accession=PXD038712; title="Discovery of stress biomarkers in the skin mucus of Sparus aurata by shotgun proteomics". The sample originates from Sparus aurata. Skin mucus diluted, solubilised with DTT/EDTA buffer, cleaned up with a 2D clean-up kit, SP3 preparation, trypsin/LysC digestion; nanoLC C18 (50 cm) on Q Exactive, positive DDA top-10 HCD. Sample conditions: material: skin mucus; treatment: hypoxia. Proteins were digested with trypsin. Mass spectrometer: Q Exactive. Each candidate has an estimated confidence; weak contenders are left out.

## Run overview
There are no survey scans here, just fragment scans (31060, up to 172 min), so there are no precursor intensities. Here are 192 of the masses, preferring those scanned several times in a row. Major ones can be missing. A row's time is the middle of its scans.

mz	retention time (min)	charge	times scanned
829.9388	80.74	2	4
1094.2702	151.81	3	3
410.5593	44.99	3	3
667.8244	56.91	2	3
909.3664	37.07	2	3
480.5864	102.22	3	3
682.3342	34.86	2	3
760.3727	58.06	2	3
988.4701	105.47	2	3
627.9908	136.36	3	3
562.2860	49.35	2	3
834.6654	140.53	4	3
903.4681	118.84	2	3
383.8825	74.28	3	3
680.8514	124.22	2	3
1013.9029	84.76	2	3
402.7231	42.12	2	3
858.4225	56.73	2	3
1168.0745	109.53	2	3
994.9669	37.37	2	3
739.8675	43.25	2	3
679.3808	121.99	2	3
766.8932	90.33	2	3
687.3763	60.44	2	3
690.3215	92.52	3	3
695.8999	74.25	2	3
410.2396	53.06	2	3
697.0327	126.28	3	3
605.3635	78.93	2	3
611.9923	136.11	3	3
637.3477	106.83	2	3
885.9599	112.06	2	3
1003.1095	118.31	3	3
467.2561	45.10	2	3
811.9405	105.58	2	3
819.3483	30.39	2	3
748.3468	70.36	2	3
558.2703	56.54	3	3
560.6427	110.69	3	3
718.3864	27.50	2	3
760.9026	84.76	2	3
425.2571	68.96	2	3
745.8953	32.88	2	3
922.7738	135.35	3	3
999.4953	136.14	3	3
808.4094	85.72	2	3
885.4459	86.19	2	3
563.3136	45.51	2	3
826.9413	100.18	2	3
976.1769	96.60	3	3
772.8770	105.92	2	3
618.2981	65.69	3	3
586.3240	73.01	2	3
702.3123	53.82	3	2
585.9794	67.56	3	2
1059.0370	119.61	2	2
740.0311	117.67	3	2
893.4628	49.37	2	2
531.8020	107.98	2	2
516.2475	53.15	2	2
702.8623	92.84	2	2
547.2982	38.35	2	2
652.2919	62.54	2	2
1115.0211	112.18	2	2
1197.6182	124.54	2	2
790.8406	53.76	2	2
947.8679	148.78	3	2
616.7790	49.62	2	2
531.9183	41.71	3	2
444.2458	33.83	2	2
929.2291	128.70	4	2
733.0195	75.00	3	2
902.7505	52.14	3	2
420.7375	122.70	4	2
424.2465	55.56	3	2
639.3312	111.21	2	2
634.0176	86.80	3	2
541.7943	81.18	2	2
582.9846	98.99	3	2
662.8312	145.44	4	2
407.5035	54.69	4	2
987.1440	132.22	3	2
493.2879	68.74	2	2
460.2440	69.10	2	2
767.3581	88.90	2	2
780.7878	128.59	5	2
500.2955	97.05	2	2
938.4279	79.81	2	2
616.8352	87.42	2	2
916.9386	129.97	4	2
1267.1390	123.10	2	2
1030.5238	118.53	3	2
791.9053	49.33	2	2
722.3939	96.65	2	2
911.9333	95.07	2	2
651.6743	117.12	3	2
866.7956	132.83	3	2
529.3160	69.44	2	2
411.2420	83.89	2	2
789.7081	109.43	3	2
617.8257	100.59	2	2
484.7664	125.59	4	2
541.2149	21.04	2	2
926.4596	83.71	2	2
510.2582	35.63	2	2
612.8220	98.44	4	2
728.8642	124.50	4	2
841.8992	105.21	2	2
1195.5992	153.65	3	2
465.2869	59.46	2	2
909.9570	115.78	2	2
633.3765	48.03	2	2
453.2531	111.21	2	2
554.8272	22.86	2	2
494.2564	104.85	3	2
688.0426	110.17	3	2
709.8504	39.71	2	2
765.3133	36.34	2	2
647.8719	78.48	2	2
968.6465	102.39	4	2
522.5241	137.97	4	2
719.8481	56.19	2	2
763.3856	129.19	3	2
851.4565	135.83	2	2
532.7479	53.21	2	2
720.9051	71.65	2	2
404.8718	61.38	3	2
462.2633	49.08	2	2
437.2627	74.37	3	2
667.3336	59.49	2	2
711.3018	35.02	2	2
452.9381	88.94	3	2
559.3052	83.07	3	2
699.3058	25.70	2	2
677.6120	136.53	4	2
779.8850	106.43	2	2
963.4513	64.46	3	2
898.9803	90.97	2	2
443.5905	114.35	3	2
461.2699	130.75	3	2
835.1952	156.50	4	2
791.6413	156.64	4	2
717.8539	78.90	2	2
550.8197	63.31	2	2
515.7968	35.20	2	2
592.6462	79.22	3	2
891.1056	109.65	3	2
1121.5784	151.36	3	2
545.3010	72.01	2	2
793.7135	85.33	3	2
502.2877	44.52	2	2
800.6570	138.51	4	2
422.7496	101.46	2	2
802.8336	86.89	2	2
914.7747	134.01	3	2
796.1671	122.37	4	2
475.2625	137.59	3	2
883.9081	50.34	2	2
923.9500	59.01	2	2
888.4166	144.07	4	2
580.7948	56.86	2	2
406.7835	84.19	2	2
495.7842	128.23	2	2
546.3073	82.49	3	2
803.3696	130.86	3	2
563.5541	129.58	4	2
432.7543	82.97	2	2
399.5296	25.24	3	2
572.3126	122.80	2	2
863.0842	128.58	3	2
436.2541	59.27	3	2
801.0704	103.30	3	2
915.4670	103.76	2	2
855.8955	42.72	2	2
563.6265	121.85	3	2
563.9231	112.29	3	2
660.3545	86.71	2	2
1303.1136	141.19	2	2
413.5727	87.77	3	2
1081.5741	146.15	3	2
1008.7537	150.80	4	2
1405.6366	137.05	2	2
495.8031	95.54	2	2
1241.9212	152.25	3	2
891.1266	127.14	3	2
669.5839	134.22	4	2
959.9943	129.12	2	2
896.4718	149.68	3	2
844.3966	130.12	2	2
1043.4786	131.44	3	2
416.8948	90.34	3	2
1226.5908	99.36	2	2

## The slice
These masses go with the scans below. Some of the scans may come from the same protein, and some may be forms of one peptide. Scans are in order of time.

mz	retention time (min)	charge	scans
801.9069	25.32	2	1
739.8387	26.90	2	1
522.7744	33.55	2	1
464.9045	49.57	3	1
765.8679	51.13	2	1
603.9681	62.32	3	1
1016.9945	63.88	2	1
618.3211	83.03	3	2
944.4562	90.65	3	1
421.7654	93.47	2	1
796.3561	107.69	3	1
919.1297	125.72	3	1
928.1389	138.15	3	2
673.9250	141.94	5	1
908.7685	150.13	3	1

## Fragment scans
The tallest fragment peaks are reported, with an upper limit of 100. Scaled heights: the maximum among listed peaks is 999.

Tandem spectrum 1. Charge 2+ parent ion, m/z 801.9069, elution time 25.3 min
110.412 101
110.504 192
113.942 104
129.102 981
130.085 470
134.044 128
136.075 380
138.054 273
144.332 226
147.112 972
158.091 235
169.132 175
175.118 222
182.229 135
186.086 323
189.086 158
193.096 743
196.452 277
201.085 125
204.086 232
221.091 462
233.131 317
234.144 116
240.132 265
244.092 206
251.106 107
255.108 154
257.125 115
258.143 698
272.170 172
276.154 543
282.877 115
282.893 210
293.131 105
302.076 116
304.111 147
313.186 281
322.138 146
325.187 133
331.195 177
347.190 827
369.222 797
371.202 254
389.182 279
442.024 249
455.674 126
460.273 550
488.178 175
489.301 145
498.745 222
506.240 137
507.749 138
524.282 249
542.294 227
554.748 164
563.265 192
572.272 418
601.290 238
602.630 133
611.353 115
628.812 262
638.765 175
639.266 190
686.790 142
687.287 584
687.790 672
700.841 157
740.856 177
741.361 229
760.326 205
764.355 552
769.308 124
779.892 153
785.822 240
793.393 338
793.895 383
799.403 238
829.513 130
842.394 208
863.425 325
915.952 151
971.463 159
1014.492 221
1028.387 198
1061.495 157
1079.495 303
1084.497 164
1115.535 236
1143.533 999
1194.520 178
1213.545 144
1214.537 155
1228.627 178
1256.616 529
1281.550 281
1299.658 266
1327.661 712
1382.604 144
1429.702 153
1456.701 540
First choice: NASLRQENTELAEK, probability 99%
Protein: Taxilin alpha (TXLNA, A0A671TEY3)
Interpreted peaks:
- y1-H2O, 129.102
- y1-NH3, 130.085
- y1, 147.112
- a2, 158.091
- b2, 186.086
- b3-H2O, 255.108
- y2-H2O, 258.143
- y2, 276.154
- y3, 347.190
- y4, 460.273
- b9-H2O 2+, 498.745
- b9 2+, 507.749
- b10-H2O 2+, 563.265
- b10 2+, 572.272
- b11 2+, 628.812
- precursor-NH3 2+, 793.393
- precursor-NH3 2+ isotope, 793.895
- b7, 799.403
- b9, 1014.492
- y9, 1061.495
- a10, 1115.535
- b10, 1143.533
- a11, 1228.627
- b11, 1256.616
- a12, 1299.658
- b12, 1327.661
- b13, 1456.701

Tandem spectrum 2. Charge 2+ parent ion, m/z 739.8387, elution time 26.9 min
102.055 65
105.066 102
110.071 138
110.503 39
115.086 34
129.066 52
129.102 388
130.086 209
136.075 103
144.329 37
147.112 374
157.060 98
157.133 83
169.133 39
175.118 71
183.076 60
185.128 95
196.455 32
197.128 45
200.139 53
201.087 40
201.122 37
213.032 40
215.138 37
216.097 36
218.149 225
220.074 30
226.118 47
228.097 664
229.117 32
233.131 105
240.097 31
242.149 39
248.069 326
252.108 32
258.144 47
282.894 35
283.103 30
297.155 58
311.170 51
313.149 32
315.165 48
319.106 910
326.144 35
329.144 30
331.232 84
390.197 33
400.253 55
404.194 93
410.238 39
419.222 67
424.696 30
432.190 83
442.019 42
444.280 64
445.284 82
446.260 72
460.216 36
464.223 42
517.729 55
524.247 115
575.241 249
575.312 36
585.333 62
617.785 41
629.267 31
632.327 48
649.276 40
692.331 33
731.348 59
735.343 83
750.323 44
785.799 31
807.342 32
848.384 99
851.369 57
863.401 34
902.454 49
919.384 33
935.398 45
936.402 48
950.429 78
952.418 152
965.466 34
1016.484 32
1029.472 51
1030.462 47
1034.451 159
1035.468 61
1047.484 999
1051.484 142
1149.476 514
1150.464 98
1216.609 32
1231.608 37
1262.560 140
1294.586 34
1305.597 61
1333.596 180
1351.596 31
First choice: SC(+57.02)AIPSQC(+57.02)GVSGQK, probability 99%
Protein: Prostate stem cell antigen-like (LOC115579110, A0A671WYN1)
Interpreted peaks:
- y1-H2O, 129.102
- y1-NH3, 130.086
- y1, 147.112
- a2, 220.074
- b2, 248.069
- y2-NH3, 258.144
- internal PSQ, 313.149
- y3-NH3, 315.165
- b3, 319.106
- a4, 404.194
- y4, 419.222
- b4, 432.190
- y10 2+, 524.247
- y6, 575.312
- internal PSQC(+57.02)GV, 629.267
- y7, 735.343
- y8, 863.401
- y9, 950.429
- y10-H2O, 1029.472
- y10-NH3, 1030.462
- y10, 1047.484
- y12, 1231.608
Apparently also in the isolation window: IAGSVVTTTSGDNEK [z=2] - b2 185.128, b3 242.149, y3 390.197, y6 649.276, y7 750.323, y8 851.369, y9 952.418, y10 1051.484

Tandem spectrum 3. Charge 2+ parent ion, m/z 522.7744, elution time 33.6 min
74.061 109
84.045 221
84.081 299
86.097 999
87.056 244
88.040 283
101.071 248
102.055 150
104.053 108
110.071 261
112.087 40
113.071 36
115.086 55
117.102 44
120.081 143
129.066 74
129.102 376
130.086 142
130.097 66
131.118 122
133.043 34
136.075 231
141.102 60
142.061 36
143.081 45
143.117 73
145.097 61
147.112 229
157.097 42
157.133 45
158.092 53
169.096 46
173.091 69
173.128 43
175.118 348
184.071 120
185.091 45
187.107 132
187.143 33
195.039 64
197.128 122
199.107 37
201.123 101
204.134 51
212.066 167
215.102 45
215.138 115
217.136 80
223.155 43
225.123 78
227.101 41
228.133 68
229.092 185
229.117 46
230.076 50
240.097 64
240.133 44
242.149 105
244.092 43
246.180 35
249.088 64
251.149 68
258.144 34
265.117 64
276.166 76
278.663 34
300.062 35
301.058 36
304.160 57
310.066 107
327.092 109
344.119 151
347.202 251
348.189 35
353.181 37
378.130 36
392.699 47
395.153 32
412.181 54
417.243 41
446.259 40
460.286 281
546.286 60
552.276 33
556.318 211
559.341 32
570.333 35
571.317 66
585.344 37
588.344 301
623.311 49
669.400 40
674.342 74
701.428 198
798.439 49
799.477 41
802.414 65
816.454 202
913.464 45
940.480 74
First choice: NNDLQIATR, probability 99%
Protein: Serpin domain-containing protein (serpinf2b, A0A671TRT5)
Interpreted peaks:
- immonium T, 74.061
- immonium Q-NH3, 84.045
- immonium L/I, 86.097
- a1, 87.056
- immonium D, 88.040
- immonium Q, 101.071
- immonium R-NH3, 112.087
- y1-NH3, 158.092
- y1, 175.118
- b2-NH3, 212.066
- b2, 229.092
- y2, 276.166
- b3-NH3, 327.092
- b3, 344.119
- y3, 347.202
- y4, 460.286
- y5-H2O, 570.333
- y5-NH3, 571.317
- y5, 588.344
- y6, 701.428
- y7-H2O, 798.439
- y7, 816.454
- y8-NH3, 913.464

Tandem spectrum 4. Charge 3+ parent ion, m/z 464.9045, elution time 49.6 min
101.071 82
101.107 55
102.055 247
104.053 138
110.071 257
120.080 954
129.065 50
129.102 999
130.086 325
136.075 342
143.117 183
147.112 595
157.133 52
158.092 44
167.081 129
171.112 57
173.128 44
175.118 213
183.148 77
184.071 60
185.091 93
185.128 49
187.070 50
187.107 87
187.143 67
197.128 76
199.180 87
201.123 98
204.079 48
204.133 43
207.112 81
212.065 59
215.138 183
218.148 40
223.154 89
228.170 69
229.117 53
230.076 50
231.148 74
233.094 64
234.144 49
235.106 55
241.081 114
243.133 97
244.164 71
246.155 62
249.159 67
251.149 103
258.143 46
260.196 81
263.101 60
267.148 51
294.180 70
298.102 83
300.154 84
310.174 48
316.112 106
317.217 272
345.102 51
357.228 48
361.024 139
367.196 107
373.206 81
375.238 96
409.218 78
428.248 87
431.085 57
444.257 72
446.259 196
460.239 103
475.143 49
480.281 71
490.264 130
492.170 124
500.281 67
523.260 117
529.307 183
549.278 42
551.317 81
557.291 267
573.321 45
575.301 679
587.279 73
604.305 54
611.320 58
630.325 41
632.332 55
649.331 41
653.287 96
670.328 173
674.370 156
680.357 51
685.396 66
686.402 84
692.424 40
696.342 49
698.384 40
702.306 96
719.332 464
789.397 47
First choice: KVFDNDVEEGLK, probability 99%
Protein: Eukaryotic translation initiation factor 2 subunit 2 (EIF2S2, A0A671VTR2)
Interpreted peaks:
- a1, 101.107
- immonium E, 102.055
- immonium F, 120.080
- y1-H2O, 129.102
- y1-NH3, 130.086
- y1, 147.112
- b2, 228.170
- y2, 260.196
- internal EEG-H2O, 298.102
- internal EGL, 300.154
- internal EEG, 316.112
- y3, 317.217
- internal DND, 345.102
- b3-H2O, 357.228
- b3, 375.238
- y4-H2O, 428.248
- y4, 446.259
- b4, 490.264
- internal FDND, 492.170
- y5-H2O, 557.291
- y5, 575.301
- b5-NH3, 587.279
- b5, 604.305
- y6, 674.370
- b6-NH3, 702.306
- b6, 719.332
- y7, 789.397

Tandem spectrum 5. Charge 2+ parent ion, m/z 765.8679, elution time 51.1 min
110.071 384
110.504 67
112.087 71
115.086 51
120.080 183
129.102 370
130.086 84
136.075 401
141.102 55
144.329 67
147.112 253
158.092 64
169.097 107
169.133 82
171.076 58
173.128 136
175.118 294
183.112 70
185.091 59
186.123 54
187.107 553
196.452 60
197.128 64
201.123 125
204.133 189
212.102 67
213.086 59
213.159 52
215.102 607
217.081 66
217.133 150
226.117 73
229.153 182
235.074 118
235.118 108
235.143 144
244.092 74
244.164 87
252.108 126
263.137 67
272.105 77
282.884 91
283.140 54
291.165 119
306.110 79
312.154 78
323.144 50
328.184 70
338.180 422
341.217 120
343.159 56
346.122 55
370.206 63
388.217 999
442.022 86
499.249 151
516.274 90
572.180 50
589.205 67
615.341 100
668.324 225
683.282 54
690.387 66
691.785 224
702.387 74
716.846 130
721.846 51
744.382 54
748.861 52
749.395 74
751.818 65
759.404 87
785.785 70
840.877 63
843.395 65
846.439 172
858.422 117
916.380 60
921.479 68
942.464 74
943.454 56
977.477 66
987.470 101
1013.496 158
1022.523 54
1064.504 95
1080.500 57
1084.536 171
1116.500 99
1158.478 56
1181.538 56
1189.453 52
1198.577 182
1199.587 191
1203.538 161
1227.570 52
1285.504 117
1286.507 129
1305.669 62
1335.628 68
First choice: DVLSEENEVQPSGK, probability 99%
Protein: long-chain-fatty-acid--CoA ligase (ACSL4, A0A671YZB9)
Interpreted peaks:
- y1-H2O, 129.102
- y1-NH3, 130.086
- y1, 147.112
- y2-H2O, 186.123
- a2, 187.107
- y2, 204.133
- b2, 215.102
- y3, 291.165
- b3, 328.184
- internal NEV, 343.159
- internal SEE, 346.122
- y4-H2O, 370.206
- y4, 388.217
- y5-NH3, 499.249
- y5, 516.274
- y6, 615.341
- y7, 744.382
- y8, 858.422
- b8, 916.380
- y9, 987.470
- y10, 1116.500
- y11, 1203.538

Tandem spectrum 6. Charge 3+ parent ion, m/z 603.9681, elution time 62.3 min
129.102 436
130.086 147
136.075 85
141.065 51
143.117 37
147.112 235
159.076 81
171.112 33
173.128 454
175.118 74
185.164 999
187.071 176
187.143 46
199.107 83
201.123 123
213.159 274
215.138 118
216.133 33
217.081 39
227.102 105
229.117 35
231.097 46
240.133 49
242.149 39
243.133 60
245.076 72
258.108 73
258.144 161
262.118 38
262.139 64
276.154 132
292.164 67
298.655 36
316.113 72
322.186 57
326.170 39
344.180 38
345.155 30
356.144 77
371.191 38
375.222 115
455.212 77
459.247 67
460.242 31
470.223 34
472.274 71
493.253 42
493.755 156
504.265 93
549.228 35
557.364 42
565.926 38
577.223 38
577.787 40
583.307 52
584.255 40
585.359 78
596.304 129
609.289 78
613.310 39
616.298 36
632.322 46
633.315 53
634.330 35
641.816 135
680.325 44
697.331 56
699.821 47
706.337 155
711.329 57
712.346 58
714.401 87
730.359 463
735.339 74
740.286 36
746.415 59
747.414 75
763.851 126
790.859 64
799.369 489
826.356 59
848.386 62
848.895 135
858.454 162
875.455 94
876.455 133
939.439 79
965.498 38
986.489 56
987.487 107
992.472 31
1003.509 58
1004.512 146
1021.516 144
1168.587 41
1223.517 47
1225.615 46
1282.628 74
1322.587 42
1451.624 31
First choice: LVADEGGFYKPEEVEK, probability 99%
Protein: GTPase IMAP family member 9-like (gimap4, A0A671VU10)
Interpreted peaks:
- y1-H2O, 129.102
- y1-NH3, 130.086
- immonium Y, 136.075
- internal VA-CO, 143.117
- y1, 147.112
- internal AD-CO, 159.076
- internal VA, 171.112
- a2, 185.164
- internal AD, 187.071
- internal PE-CO, 199.107
- internal EV-CO, 201.123
- b2, 213.159
- internal DE-CO, 217.081
- internal PE, 227.102
- internal EV, 229.117
- internal DE, 245.076
- y2-H2O, 258.144
- internal GGF, 262.118
- y2, 276.154
- internal YK, 292.164
- internal ADE, 316.113
- internal PEE, 356.144
- y3, 375.222
- internal PEEV, 455.212
- y4, 504.265
- internal PEEVE, 584.255
- y10 2+, 613.310
- y11 2+, 641.816
- y12-H2O 2+, 697.331
- y12 2+, 706.337
- y6-H2O, 712.346
- y6, 730.359
- y13 2+, 763.851
- y14-NH3 2+, 790.859
- y14 2+, 799.369
- y7, 858.454
- y8-H2O, 1003.509
- y8, 1021.516
- y9, 1168.587
- y10, 1225.615
- y11, 1282.628
Apparently also in the isolation window: KTELIEPEADESKLDDHHFR [z=4] - y1 175.118, y2 322.186, y3 459.247, b4 472.274, b5 585.359, y4 596.304, y5 711.329, b6 714.401, y6 826.356, y7 939.439

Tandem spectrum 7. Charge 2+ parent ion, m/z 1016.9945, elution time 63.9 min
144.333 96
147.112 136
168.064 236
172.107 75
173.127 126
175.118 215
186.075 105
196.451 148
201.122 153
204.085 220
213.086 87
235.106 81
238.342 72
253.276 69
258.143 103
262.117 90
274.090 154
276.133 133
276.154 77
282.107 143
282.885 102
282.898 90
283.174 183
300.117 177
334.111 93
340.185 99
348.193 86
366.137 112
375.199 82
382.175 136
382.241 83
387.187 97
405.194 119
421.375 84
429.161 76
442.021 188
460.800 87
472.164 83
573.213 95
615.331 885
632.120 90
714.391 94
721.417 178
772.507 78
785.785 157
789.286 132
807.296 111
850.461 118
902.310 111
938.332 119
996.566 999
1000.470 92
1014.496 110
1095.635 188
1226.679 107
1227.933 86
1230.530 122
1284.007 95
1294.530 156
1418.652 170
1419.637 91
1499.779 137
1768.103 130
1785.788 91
First choice: DTTESGSEMVPGKVPLEEK, probability 99%
Protein: Regulator of chromosome condensation 1 (RCC1, A0A671W5U6)
Interpreted peaks:
- y1, 147.112
- y2-H2O, 258.143
- y2, 276.154
- internal PGK, 283.174
- b3-H2O, 300.117
- internal PLE, 340.185
- internal VPGK, 382.241
- y3-H2O, 387.187
- y3, 405.194
- b4-H2O, 429.161
- b6-H2O, 573.213
- y5, 615.331
- y6, 714.391
- b8-H2O, 789.286
- b8, 807.296
- b9, 938.332
- y9, 996.566
- y10, 1095.635
- y11, 1226.679
- b14, 1418.652
- y14, 1499.779

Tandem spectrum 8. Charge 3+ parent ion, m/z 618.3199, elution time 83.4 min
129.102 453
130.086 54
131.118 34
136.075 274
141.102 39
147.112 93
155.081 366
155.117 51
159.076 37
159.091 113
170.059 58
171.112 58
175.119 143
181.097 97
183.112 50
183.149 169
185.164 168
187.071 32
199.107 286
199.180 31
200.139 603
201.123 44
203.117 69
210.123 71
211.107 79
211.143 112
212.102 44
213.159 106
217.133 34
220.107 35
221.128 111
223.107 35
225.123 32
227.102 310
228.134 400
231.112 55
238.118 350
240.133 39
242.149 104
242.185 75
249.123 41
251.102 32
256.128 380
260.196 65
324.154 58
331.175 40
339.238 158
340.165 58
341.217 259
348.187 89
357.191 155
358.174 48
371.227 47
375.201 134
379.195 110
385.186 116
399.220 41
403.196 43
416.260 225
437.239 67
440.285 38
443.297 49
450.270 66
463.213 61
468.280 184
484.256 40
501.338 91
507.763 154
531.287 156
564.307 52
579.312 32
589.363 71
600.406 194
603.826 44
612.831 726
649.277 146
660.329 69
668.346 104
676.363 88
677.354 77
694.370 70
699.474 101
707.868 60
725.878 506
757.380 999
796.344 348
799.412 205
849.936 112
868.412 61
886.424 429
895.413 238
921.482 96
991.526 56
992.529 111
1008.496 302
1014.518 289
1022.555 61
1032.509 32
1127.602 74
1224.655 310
First choice: GPTFPEPLKEPEDLQR, probability 99%
Protein: Uroporphyrinogen decarboxylase (UROD, A0A671WWX7)
Interpreted peaks:
- b2, 155.081
- internal PT-CO, 171.112
- y1, 175.119
- internal PT-H2O, 181.097
- internal PL-CO, 183.149
- internal PT, 199.107
- internal PL, 211.143
- internal TF-CO, 221.128
- internal PE, 227.102
- a3, 228.134
- internal TF-H2O, 231.112
- b3-H2O, 238.118
- internal LQ, 242.149
- internal LK, 242.185
- internal TF, 249.123
- b3, 256.128
- internal PEP, 324.154
- internal PLK, 339.238
- internal LKE, 371.227
- a4, 375.201
- y6 2+, 379.195
- b4-H2O, 385.186
- b4, 403.196
- y3, 416.260
- internal PEPL, 437.239
- internal EPLK, 468.280
- y8 2+, 507.763
- y4, 531.287
- y9 2+, 564.307
- y10-H2O 2+, 603.826
- y10 2+, 612.831
- y5, 660.329
- y11-H2O 2+, 668.346
- y11 2+, 677.354
- y12 2+, 725.878
- y6, 757.380
- y13 2+, 799.412
- y14 2+, 849.936
- y7-H2O, 868.412
- y7, 886.424
- y8, 1014.518
- y9, 1127.602
- y10, 1224.655

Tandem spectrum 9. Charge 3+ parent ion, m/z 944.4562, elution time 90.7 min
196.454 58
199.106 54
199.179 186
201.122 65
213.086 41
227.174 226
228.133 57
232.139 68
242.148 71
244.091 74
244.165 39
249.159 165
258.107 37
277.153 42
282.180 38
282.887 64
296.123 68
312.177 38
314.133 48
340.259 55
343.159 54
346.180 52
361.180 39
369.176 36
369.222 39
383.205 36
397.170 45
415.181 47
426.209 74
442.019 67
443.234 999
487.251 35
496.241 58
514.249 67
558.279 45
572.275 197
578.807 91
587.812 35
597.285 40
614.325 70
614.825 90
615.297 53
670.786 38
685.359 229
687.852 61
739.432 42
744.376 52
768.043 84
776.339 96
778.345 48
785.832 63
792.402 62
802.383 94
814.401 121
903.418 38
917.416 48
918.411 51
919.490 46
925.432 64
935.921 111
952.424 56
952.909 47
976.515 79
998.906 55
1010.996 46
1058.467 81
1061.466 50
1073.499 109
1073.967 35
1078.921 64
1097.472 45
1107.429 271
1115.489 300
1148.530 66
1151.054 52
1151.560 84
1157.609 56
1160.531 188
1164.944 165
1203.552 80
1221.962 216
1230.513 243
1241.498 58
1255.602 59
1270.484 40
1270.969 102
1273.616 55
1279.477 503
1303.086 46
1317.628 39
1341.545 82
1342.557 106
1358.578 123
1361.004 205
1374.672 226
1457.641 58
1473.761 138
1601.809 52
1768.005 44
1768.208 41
First choice: ILLQEAHNGPTAEVQDGDEELEPGGGR, probability 99%
Protein: non-specific serine/threonine protein kinase (LOC115594217, A0A671TYV7)
Interpreted peaks:
- internal PT, 199.106
- a2, 199.179
- b2, 227.174
- internal VQ, 228.133
- y2, 232.139
- internal LQ, 242.148
- internal QD, 244.091
- internal QE, 258.107
- b3, 340.259
- internal VQD, 343.159
- y4, 346.180
- y5-NH3, 426.209
- y5, 443.234
- y6, 572.275
- b11-H2O 2+, 578.807
- b11 2+, 587.812
- b12-H2O 2+, 614.325
- b12-H2O 2+ isotope, 614.825
- y13-H2O 2+, 670.786
- y7, 685.359
- b13 2+, 687.852
- b15-H2O 2+, 792.402
- y8, 814.401
- b8, 919.490
- y9-H2O, 925.432
- b9, 976.515
- y10, 1058.467
- y21-NH3 2+, 1073.967
- y11-H2O, 1097.472
- y11, 1115.489
- y12, 1230.513
- y25 2+, 1303.086
- y13-NH3, 1341.545
- y13-NH3 isotope, 1342.557
- y13, 1358.578
- y14, 1457.641
- b14, 1473.761
- b15, 1601.809

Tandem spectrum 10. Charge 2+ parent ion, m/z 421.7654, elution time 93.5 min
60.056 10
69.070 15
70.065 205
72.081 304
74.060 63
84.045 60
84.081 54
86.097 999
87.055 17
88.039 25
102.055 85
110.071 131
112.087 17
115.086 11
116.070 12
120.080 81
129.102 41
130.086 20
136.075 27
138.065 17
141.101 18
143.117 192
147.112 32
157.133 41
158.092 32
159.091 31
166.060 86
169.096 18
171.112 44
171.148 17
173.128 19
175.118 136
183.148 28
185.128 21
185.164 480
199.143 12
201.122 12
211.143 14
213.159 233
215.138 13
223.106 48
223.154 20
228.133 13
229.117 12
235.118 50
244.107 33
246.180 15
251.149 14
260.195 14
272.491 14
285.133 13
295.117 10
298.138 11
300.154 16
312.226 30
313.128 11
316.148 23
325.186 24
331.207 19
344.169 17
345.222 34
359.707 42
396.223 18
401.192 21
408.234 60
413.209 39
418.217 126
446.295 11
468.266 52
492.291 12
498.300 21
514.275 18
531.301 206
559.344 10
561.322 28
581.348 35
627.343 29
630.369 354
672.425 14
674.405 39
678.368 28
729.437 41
First choice: LVVLGWR, probability 99%
Protein: GTPase IMAP family member 9-like (gimap4, A0A671VU10)
Interpreted peaks:
- immonium V, 72.081
- immonium L/I, 86.097
- immonium R-NH3, 112.087
- internal LG-CO, 143.117
- y1-NH3, 158.092
- immonium W, 159.091
- internal LG, 171.112
- internal VV-CO, 171.148
- y1, 175.118
- a2, 185.164
- internal VV, 199.143
- b2, 213.159
- internal GW, 244.107
- b3, 312.226
- y2-NH3, 344.169
- y3-NH3, 401.192
- y3, 418.217
- y4-NH3, 514.275
- y4, 531.301
- y5, 630.369
- y6, 729.437

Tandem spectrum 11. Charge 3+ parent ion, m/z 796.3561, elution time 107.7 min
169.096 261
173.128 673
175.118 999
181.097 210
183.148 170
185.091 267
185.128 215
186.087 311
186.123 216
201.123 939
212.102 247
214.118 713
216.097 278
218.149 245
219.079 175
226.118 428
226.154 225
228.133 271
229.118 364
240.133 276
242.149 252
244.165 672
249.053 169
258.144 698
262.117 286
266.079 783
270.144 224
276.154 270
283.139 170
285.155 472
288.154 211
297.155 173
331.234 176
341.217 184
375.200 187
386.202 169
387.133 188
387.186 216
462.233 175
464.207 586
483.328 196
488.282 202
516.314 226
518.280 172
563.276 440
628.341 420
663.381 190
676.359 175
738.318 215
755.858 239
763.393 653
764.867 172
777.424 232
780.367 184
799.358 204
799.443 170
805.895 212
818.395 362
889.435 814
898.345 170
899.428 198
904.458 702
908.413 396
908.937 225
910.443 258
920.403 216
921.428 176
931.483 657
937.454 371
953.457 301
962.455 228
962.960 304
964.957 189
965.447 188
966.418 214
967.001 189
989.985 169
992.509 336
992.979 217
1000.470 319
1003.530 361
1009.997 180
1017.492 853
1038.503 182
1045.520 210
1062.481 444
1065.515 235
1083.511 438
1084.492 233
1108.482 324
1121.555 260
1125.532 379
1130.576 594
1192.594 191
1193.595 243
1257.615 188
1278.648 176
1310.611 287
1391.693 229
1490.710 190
First choice: SLSMTPEC(+57.02)YSADNPASLVSSDR, probability 90%
Protein: Receptor (TNFRSF)-interacting serine-threonine kinase 1, like (ripk1l, A0A671Y7F5)
Interpreted peaks:
- a2, 173.128
- y1, 175.118
- b2, 201.123
- b3-H2O, 270.144
- b3, 288.154
- y4, 464.207
- y5, 563.276
- y6, 676.359
- y7, 763.393
- y9, 931.483
- y10, 1045.520

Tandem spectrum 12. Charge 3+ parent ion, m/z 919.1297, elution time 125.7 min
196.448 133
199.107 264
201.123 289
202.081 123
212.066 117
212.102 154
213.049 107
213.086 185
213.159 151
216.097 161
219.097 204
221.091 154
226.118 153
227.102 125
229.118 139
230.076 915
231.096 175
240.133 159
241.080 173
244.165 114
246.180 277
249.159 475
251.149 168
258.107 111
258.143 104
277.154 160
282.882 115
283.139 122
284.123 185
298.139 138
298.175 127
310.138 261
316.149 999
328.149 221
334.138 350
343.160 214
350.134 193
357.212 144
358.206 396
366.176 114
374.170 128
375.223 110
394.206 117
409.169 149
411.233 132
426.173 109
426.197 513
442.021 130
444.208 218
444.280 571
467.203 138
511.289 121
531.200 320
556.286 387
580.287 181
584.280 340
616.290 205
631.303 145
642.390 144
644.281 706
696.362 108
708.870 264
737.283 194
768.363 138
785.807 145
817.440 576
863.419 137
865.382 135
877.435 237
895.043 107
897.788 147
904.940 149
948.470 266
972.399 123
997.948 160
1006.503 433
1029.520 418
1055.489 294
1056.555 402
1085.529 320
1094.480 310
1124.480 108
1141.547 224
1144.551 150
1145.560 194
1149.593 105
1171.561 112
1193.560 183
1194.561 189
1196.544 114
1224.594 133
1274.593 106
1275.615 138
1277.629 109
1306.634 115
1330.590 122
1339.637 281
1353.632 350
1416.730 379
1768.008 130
First choice: (+42.01)-M(+15.99)FHGIPVTGGVGGAPANKPELYEEVK, probability 90%
Protein: Vacuolar protein sorting-associated protein 28 homolog (VPS28, A0A671UEM2)
Interpreted peaks:
- y2, 246.180
- y3-H2O, 357.212
- y3, 375.223
- b4-CH4SO, 467.203
- b4, 531.200
- b5-CH4SO, 580.287
- a5, 616.290
- b5, 644.281
- y12 2+, 708.870
- precursor-CH4SO 3+, 897.788
- y8, 1006.503
- b10, 1055.489
- y21 2+, 1056.555
- b12-H2O, 1193.560
- b12-H2O isotope, 1194.561
- b14, 1339.637
- y12, 1416.730
Apparently also in the isolation window: AFDLHPPFAVEEQKDPDPEFPTVK [z=3] - b3 334.138, y4 444.280, b5 584.280, y7 817.440, y9 1029.520, y10 1144.551, b11 1224.594

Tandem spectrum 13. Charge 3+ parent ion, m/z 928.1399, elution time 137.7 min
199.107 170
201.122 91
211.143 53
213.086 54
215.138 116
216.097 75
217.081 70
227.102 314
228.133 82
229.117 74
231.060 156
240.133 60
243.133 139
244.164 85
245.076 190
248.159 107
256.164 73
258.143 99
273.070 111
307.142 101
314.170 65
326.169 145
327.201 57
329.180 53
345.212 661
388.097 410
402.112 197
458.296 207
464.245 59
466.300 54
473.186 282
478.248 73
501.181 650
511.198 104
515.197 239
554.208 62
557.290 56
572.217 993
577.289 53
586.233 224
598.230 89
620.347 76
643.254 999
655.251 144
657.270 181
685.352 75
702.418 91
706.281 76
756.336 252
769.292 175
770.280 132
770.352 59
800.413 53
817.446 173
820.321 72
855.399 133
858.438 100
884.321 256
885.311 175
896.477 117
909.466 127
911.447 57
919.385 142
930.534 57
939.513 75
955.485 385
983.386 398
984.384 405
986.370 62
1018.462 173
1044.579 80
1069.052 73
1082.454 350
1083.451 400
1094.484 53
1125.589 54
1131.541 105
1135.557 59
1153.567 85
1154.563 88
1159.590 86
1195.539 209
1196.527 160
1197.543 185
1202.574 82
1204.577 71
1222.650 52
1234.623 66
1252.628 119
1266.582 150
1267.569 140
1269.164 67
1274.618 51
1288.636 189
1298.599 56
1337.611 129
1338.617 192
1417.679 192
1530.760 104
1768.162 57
First choice: ELKIEGEQPEVLEEDNLDLMLPTK, probability 99%
Protein: Eukaryotic translation initiation factor 2 subunit 2 (EIF2S2, A0A671VTR2)
Interpreted peaks:
- a2, 215.138
- b2, 243.133
- y2, 248.159
- y3-H2O, 327.201
- y3, 345.212
- y4, 458.296
- b8 2+, 464.245
- b4-H2O, 466.300
- b10 2+, 577.289
- y6, 702.418
- y7-NH3, 800.413
- y7, 817.446
- b8-H2O, 909.466
- y8, 930.534
- y9, 1044.579
- b10-H2O, 1135.557
- b10, 1153.567
- b10 isotope, 1154.563
- y10, 1159.590
- b11-H2O, 1234.623
- b11, 1252.628
- y11, 1288.636
- y12, 1417.679
- y13, 1530.760

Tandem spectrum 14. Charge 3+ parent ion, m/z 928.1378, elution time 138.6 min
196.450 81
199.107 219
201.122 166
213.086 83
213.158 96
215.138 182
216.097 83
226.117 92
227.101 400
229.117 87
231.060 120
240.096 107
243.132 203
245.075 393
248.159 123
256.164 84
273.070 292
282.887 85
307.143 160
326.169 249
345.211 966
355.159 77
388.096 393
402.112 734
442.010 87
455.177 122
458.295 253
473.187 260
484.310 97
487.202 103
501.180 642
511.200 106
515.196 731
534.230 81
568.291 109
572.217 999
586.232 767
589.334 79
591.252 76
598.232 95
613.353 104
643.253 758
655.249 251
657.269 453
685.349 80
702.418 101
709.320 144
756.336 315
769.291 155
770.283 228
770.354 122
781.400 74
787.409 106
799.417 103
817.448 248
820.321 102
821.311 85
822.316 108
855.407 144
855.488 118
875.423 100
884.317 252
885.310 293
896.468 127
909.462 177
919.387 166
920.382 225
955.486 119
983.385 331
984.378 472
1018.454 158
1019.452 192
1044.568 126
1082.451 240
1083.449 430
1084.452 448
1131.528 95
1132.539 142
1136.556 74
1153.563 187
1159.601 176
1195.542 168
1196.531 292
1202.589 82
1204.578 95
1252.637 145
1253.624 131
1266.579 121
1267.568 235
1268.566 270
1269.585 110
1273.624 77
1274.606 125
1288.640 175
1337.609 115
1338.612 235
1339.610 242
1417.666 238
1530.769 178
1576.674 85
The same precursor as scan 13. Shared peaks include that scan's y3, y4, y6, y7, y9, y10, y11 and y13.
First choice: ELKIEGEQPEVLEEDNLDLMLPTK, probability 99%
Protein: Eukaryotic translation initiation factor 2 subunit 2 (EIF2S2, A0A671VTR2)
Interpreted peaks:
- a2, 215.138
- b2, 243.132
- y2, 248.159
- y3, 345.211
- y4, 458.295
- b4, 484.310
- y5, 589.334
- b5, 613.353
- y6, 702.418
- b7-H2O, 781.400
- b7, 799.417
- y7, 817.448
- b8-H2O, 909.462
- y9, 1044.568
- b10, 1153.563
- y10, 1159.601
- b11, 1252.637
- y11, 1288.640
- y13, 1530.769

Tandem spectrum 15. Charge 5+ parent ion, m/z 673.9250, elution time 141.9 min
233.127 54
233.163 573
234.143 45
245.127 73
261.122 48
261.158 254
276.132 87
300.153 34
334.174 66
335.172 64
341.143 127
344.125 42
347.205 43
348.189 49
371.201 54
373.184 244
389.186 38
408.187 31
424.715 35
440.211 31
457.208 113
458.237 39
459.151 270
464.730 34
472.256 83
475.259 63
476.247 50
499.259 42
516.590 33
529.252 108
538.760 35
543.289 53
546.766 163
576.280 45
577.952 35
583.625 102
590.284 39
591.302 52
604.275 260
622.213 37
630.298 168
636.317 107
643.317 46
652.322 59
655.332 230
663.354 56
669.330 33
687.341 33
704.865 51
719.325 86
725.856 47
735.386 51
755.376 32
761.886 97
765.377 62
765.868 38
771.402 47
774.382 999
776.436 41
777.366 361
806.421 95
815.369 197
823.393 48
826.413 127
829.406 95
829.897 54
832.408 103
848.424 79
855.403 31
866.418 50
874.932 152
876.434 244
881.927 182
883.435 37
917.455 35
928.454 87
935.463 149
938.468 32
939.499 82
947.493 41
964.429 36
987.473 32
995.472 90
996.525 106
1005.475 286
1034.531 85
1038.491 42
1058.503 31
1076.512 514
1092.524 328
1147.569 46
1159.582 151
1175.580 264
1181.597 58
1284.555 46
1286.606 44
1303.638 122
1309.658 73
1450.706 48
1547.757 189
First choice: GYIANLGHGLYPDMDPENVGAFVEAVHQHSK, probability 99%
Protein: Uroporphyrinogen decarboxylase (UROD, A0A671WWX7)
Interpreted peaks:
- y2, 234.143
- b3, 334.174
- y3, 371.201
- y4, 499.259
- y16 3+, 583.625
- y10 2+, 591.302
- y5, 636.317
- y12 2+, 655.332
- y13 2+, 704.865
- y6, 735.386
- y14 2+, 761.886
- y7, 806.421
- b8, 826.413
- y16 2+, 874.932
- b9, 883.435
- y8-H2O, 917.455
- y8, 935.463
- b10, 996.525
- y9, 1034.531
- b11, 1159.582
- y10, 1181.597
- y12, 1309.658

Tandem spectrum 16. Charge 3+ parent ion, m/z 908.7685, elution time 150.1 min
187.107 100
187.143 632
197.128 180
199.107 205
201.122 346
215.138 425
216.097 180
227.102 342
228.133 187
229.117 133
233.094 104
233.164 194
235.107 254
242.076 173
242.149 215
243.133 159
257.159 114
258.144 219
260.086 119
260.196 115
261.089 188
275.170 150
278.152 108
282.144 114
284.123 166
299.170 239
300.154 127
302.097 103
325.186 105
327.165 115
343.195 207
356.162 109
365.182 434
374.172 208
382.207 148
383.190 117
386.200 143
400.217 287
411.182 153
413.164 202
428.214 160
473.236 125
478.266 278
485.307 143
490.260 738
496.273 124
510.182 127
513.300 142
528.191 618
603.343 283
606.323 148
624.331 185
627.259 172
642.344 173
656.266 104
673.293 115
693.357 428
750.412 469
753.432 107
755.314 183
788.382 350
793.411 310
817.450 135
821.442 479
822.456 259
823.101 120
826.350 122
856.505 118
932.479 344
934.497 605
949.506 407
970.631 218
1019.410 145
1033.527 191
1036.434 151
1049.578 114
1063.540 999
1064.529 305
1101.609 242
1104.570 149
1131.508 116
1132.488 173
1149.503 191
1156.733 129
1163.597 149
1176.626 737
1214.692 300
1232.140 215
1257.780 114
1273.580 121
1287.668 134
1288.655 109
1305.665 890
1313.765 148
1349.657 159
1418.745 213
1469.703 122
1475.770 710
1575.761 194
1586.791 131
First choice: DSGLNWTDFLPEGEDVQAFISQQK, probability 99%
Protein: Eukaryotic translation initiation factor 4 gamma 3 (EIF4G3, A0A671YG19)
Interpreted peaks:
- b3-H2O, 242.076
- y2-H2O, 257.159
- y2-NH3, 258.144
- b3, 260.086
- y2, 275.170
- internal PEG, 284.123
- internal VQA, 299.170
- internal GED, 302.097
- y3-NH3, 386.200
- internal PEGE, 413.164
- y4-NH3, 473.236
- y4, 490.260
- internal PEGED, 528.191
- y5, 603.343
- internal PEGEDV, 627.259
- b6-NH3, 656.266
- b6, 673.293
- y6, 750.412
- y14 2+, 788.382
- y7, 821.442
- y8-NH3, 932.479
- y8, 949.506
- b9-NH3, 1019.410
- b9, 1036.434
- b10-H2O, 1131.508
- b10-NH3, 1132.488
- y10, 1163.597
- y12, 1349.657
- y14, 1575.761

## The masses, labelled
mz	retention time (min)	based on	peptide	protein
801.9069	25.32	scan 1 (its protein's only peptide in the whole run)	NASLRQENTELAEK	TXLNA (rests on one peptide)
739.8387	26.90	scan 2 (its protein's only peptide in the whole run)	SC(+57.02)AIPSQC(+57.02)GVSGQK	Prostate stem cell antigen-like (A0A671WYN1) (rests on one peptide)
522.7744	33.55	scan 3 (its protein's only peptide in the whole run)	NNDLQIATR	serpinf2b (rests on one peptide)
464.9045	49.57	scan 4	KVFDNDVEEGLK	EIF2S2
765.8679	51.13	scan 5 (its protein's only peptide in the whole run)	DVLSEENEVQPSGK	ACSL4 (rests on one peptide)
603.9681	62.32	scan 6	LVADEGGFYKPEEVEK	gimap4
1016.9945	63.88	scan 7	DTTESGSEMVPGKVPLEEK	RCC1
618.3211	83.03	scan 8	GPTFPEPLKEPEDLQR	UROD
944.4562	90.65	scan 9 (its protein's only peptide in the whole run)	ILLQEAHNGPTAEVQDGDEELEPGGGR	non-specific serine/threonine protein kinase (A0A671TYV7) (rests on one peptide)
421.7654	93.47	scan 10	LVVLGWR	gimap4
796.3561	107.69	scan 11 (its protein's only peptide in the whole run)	SLSMTPEC(+57.02)YSADNPASLVSSDR	ripk1l (rests on one peptide)
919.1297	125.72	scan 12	(+42.01)-M(+15.99)FHGIPVTGGVGGAPANKPELYEEVK	VPS28
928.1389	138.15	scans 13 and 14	ELKIEGEQPEVLEEDNLDLMLPTK	EIF2S2
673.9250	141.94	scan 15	GYIANLGHGLYPDMDPENVGAFVEAVHQHSK	UROD
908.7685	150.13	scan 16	DSGLNWTDFLPEGEDVQAFISQQK	EIF4G3

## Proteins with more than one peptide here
- Scans 4, 13 and 14: 2 peptides of Eukaryotic translation initiation factor 2 subunit 2 (EIF2S2, A0A671VTR2). These scans cover residues 113-148 of its 356 residues.
- Scans 6 and 10: 2 peptides of GTPase IMAP family member 9-like (gimap4, A0A671VU10). These scans cover residues 38-44 and 211-226 of its 267 residues.
- Scans 8 and 15: 2 peptides of Uroporphyrinogen decarboxylase (UROD, A0A671WWX7). These scans cover residues 120-135 and 346-376 of its 382 residues.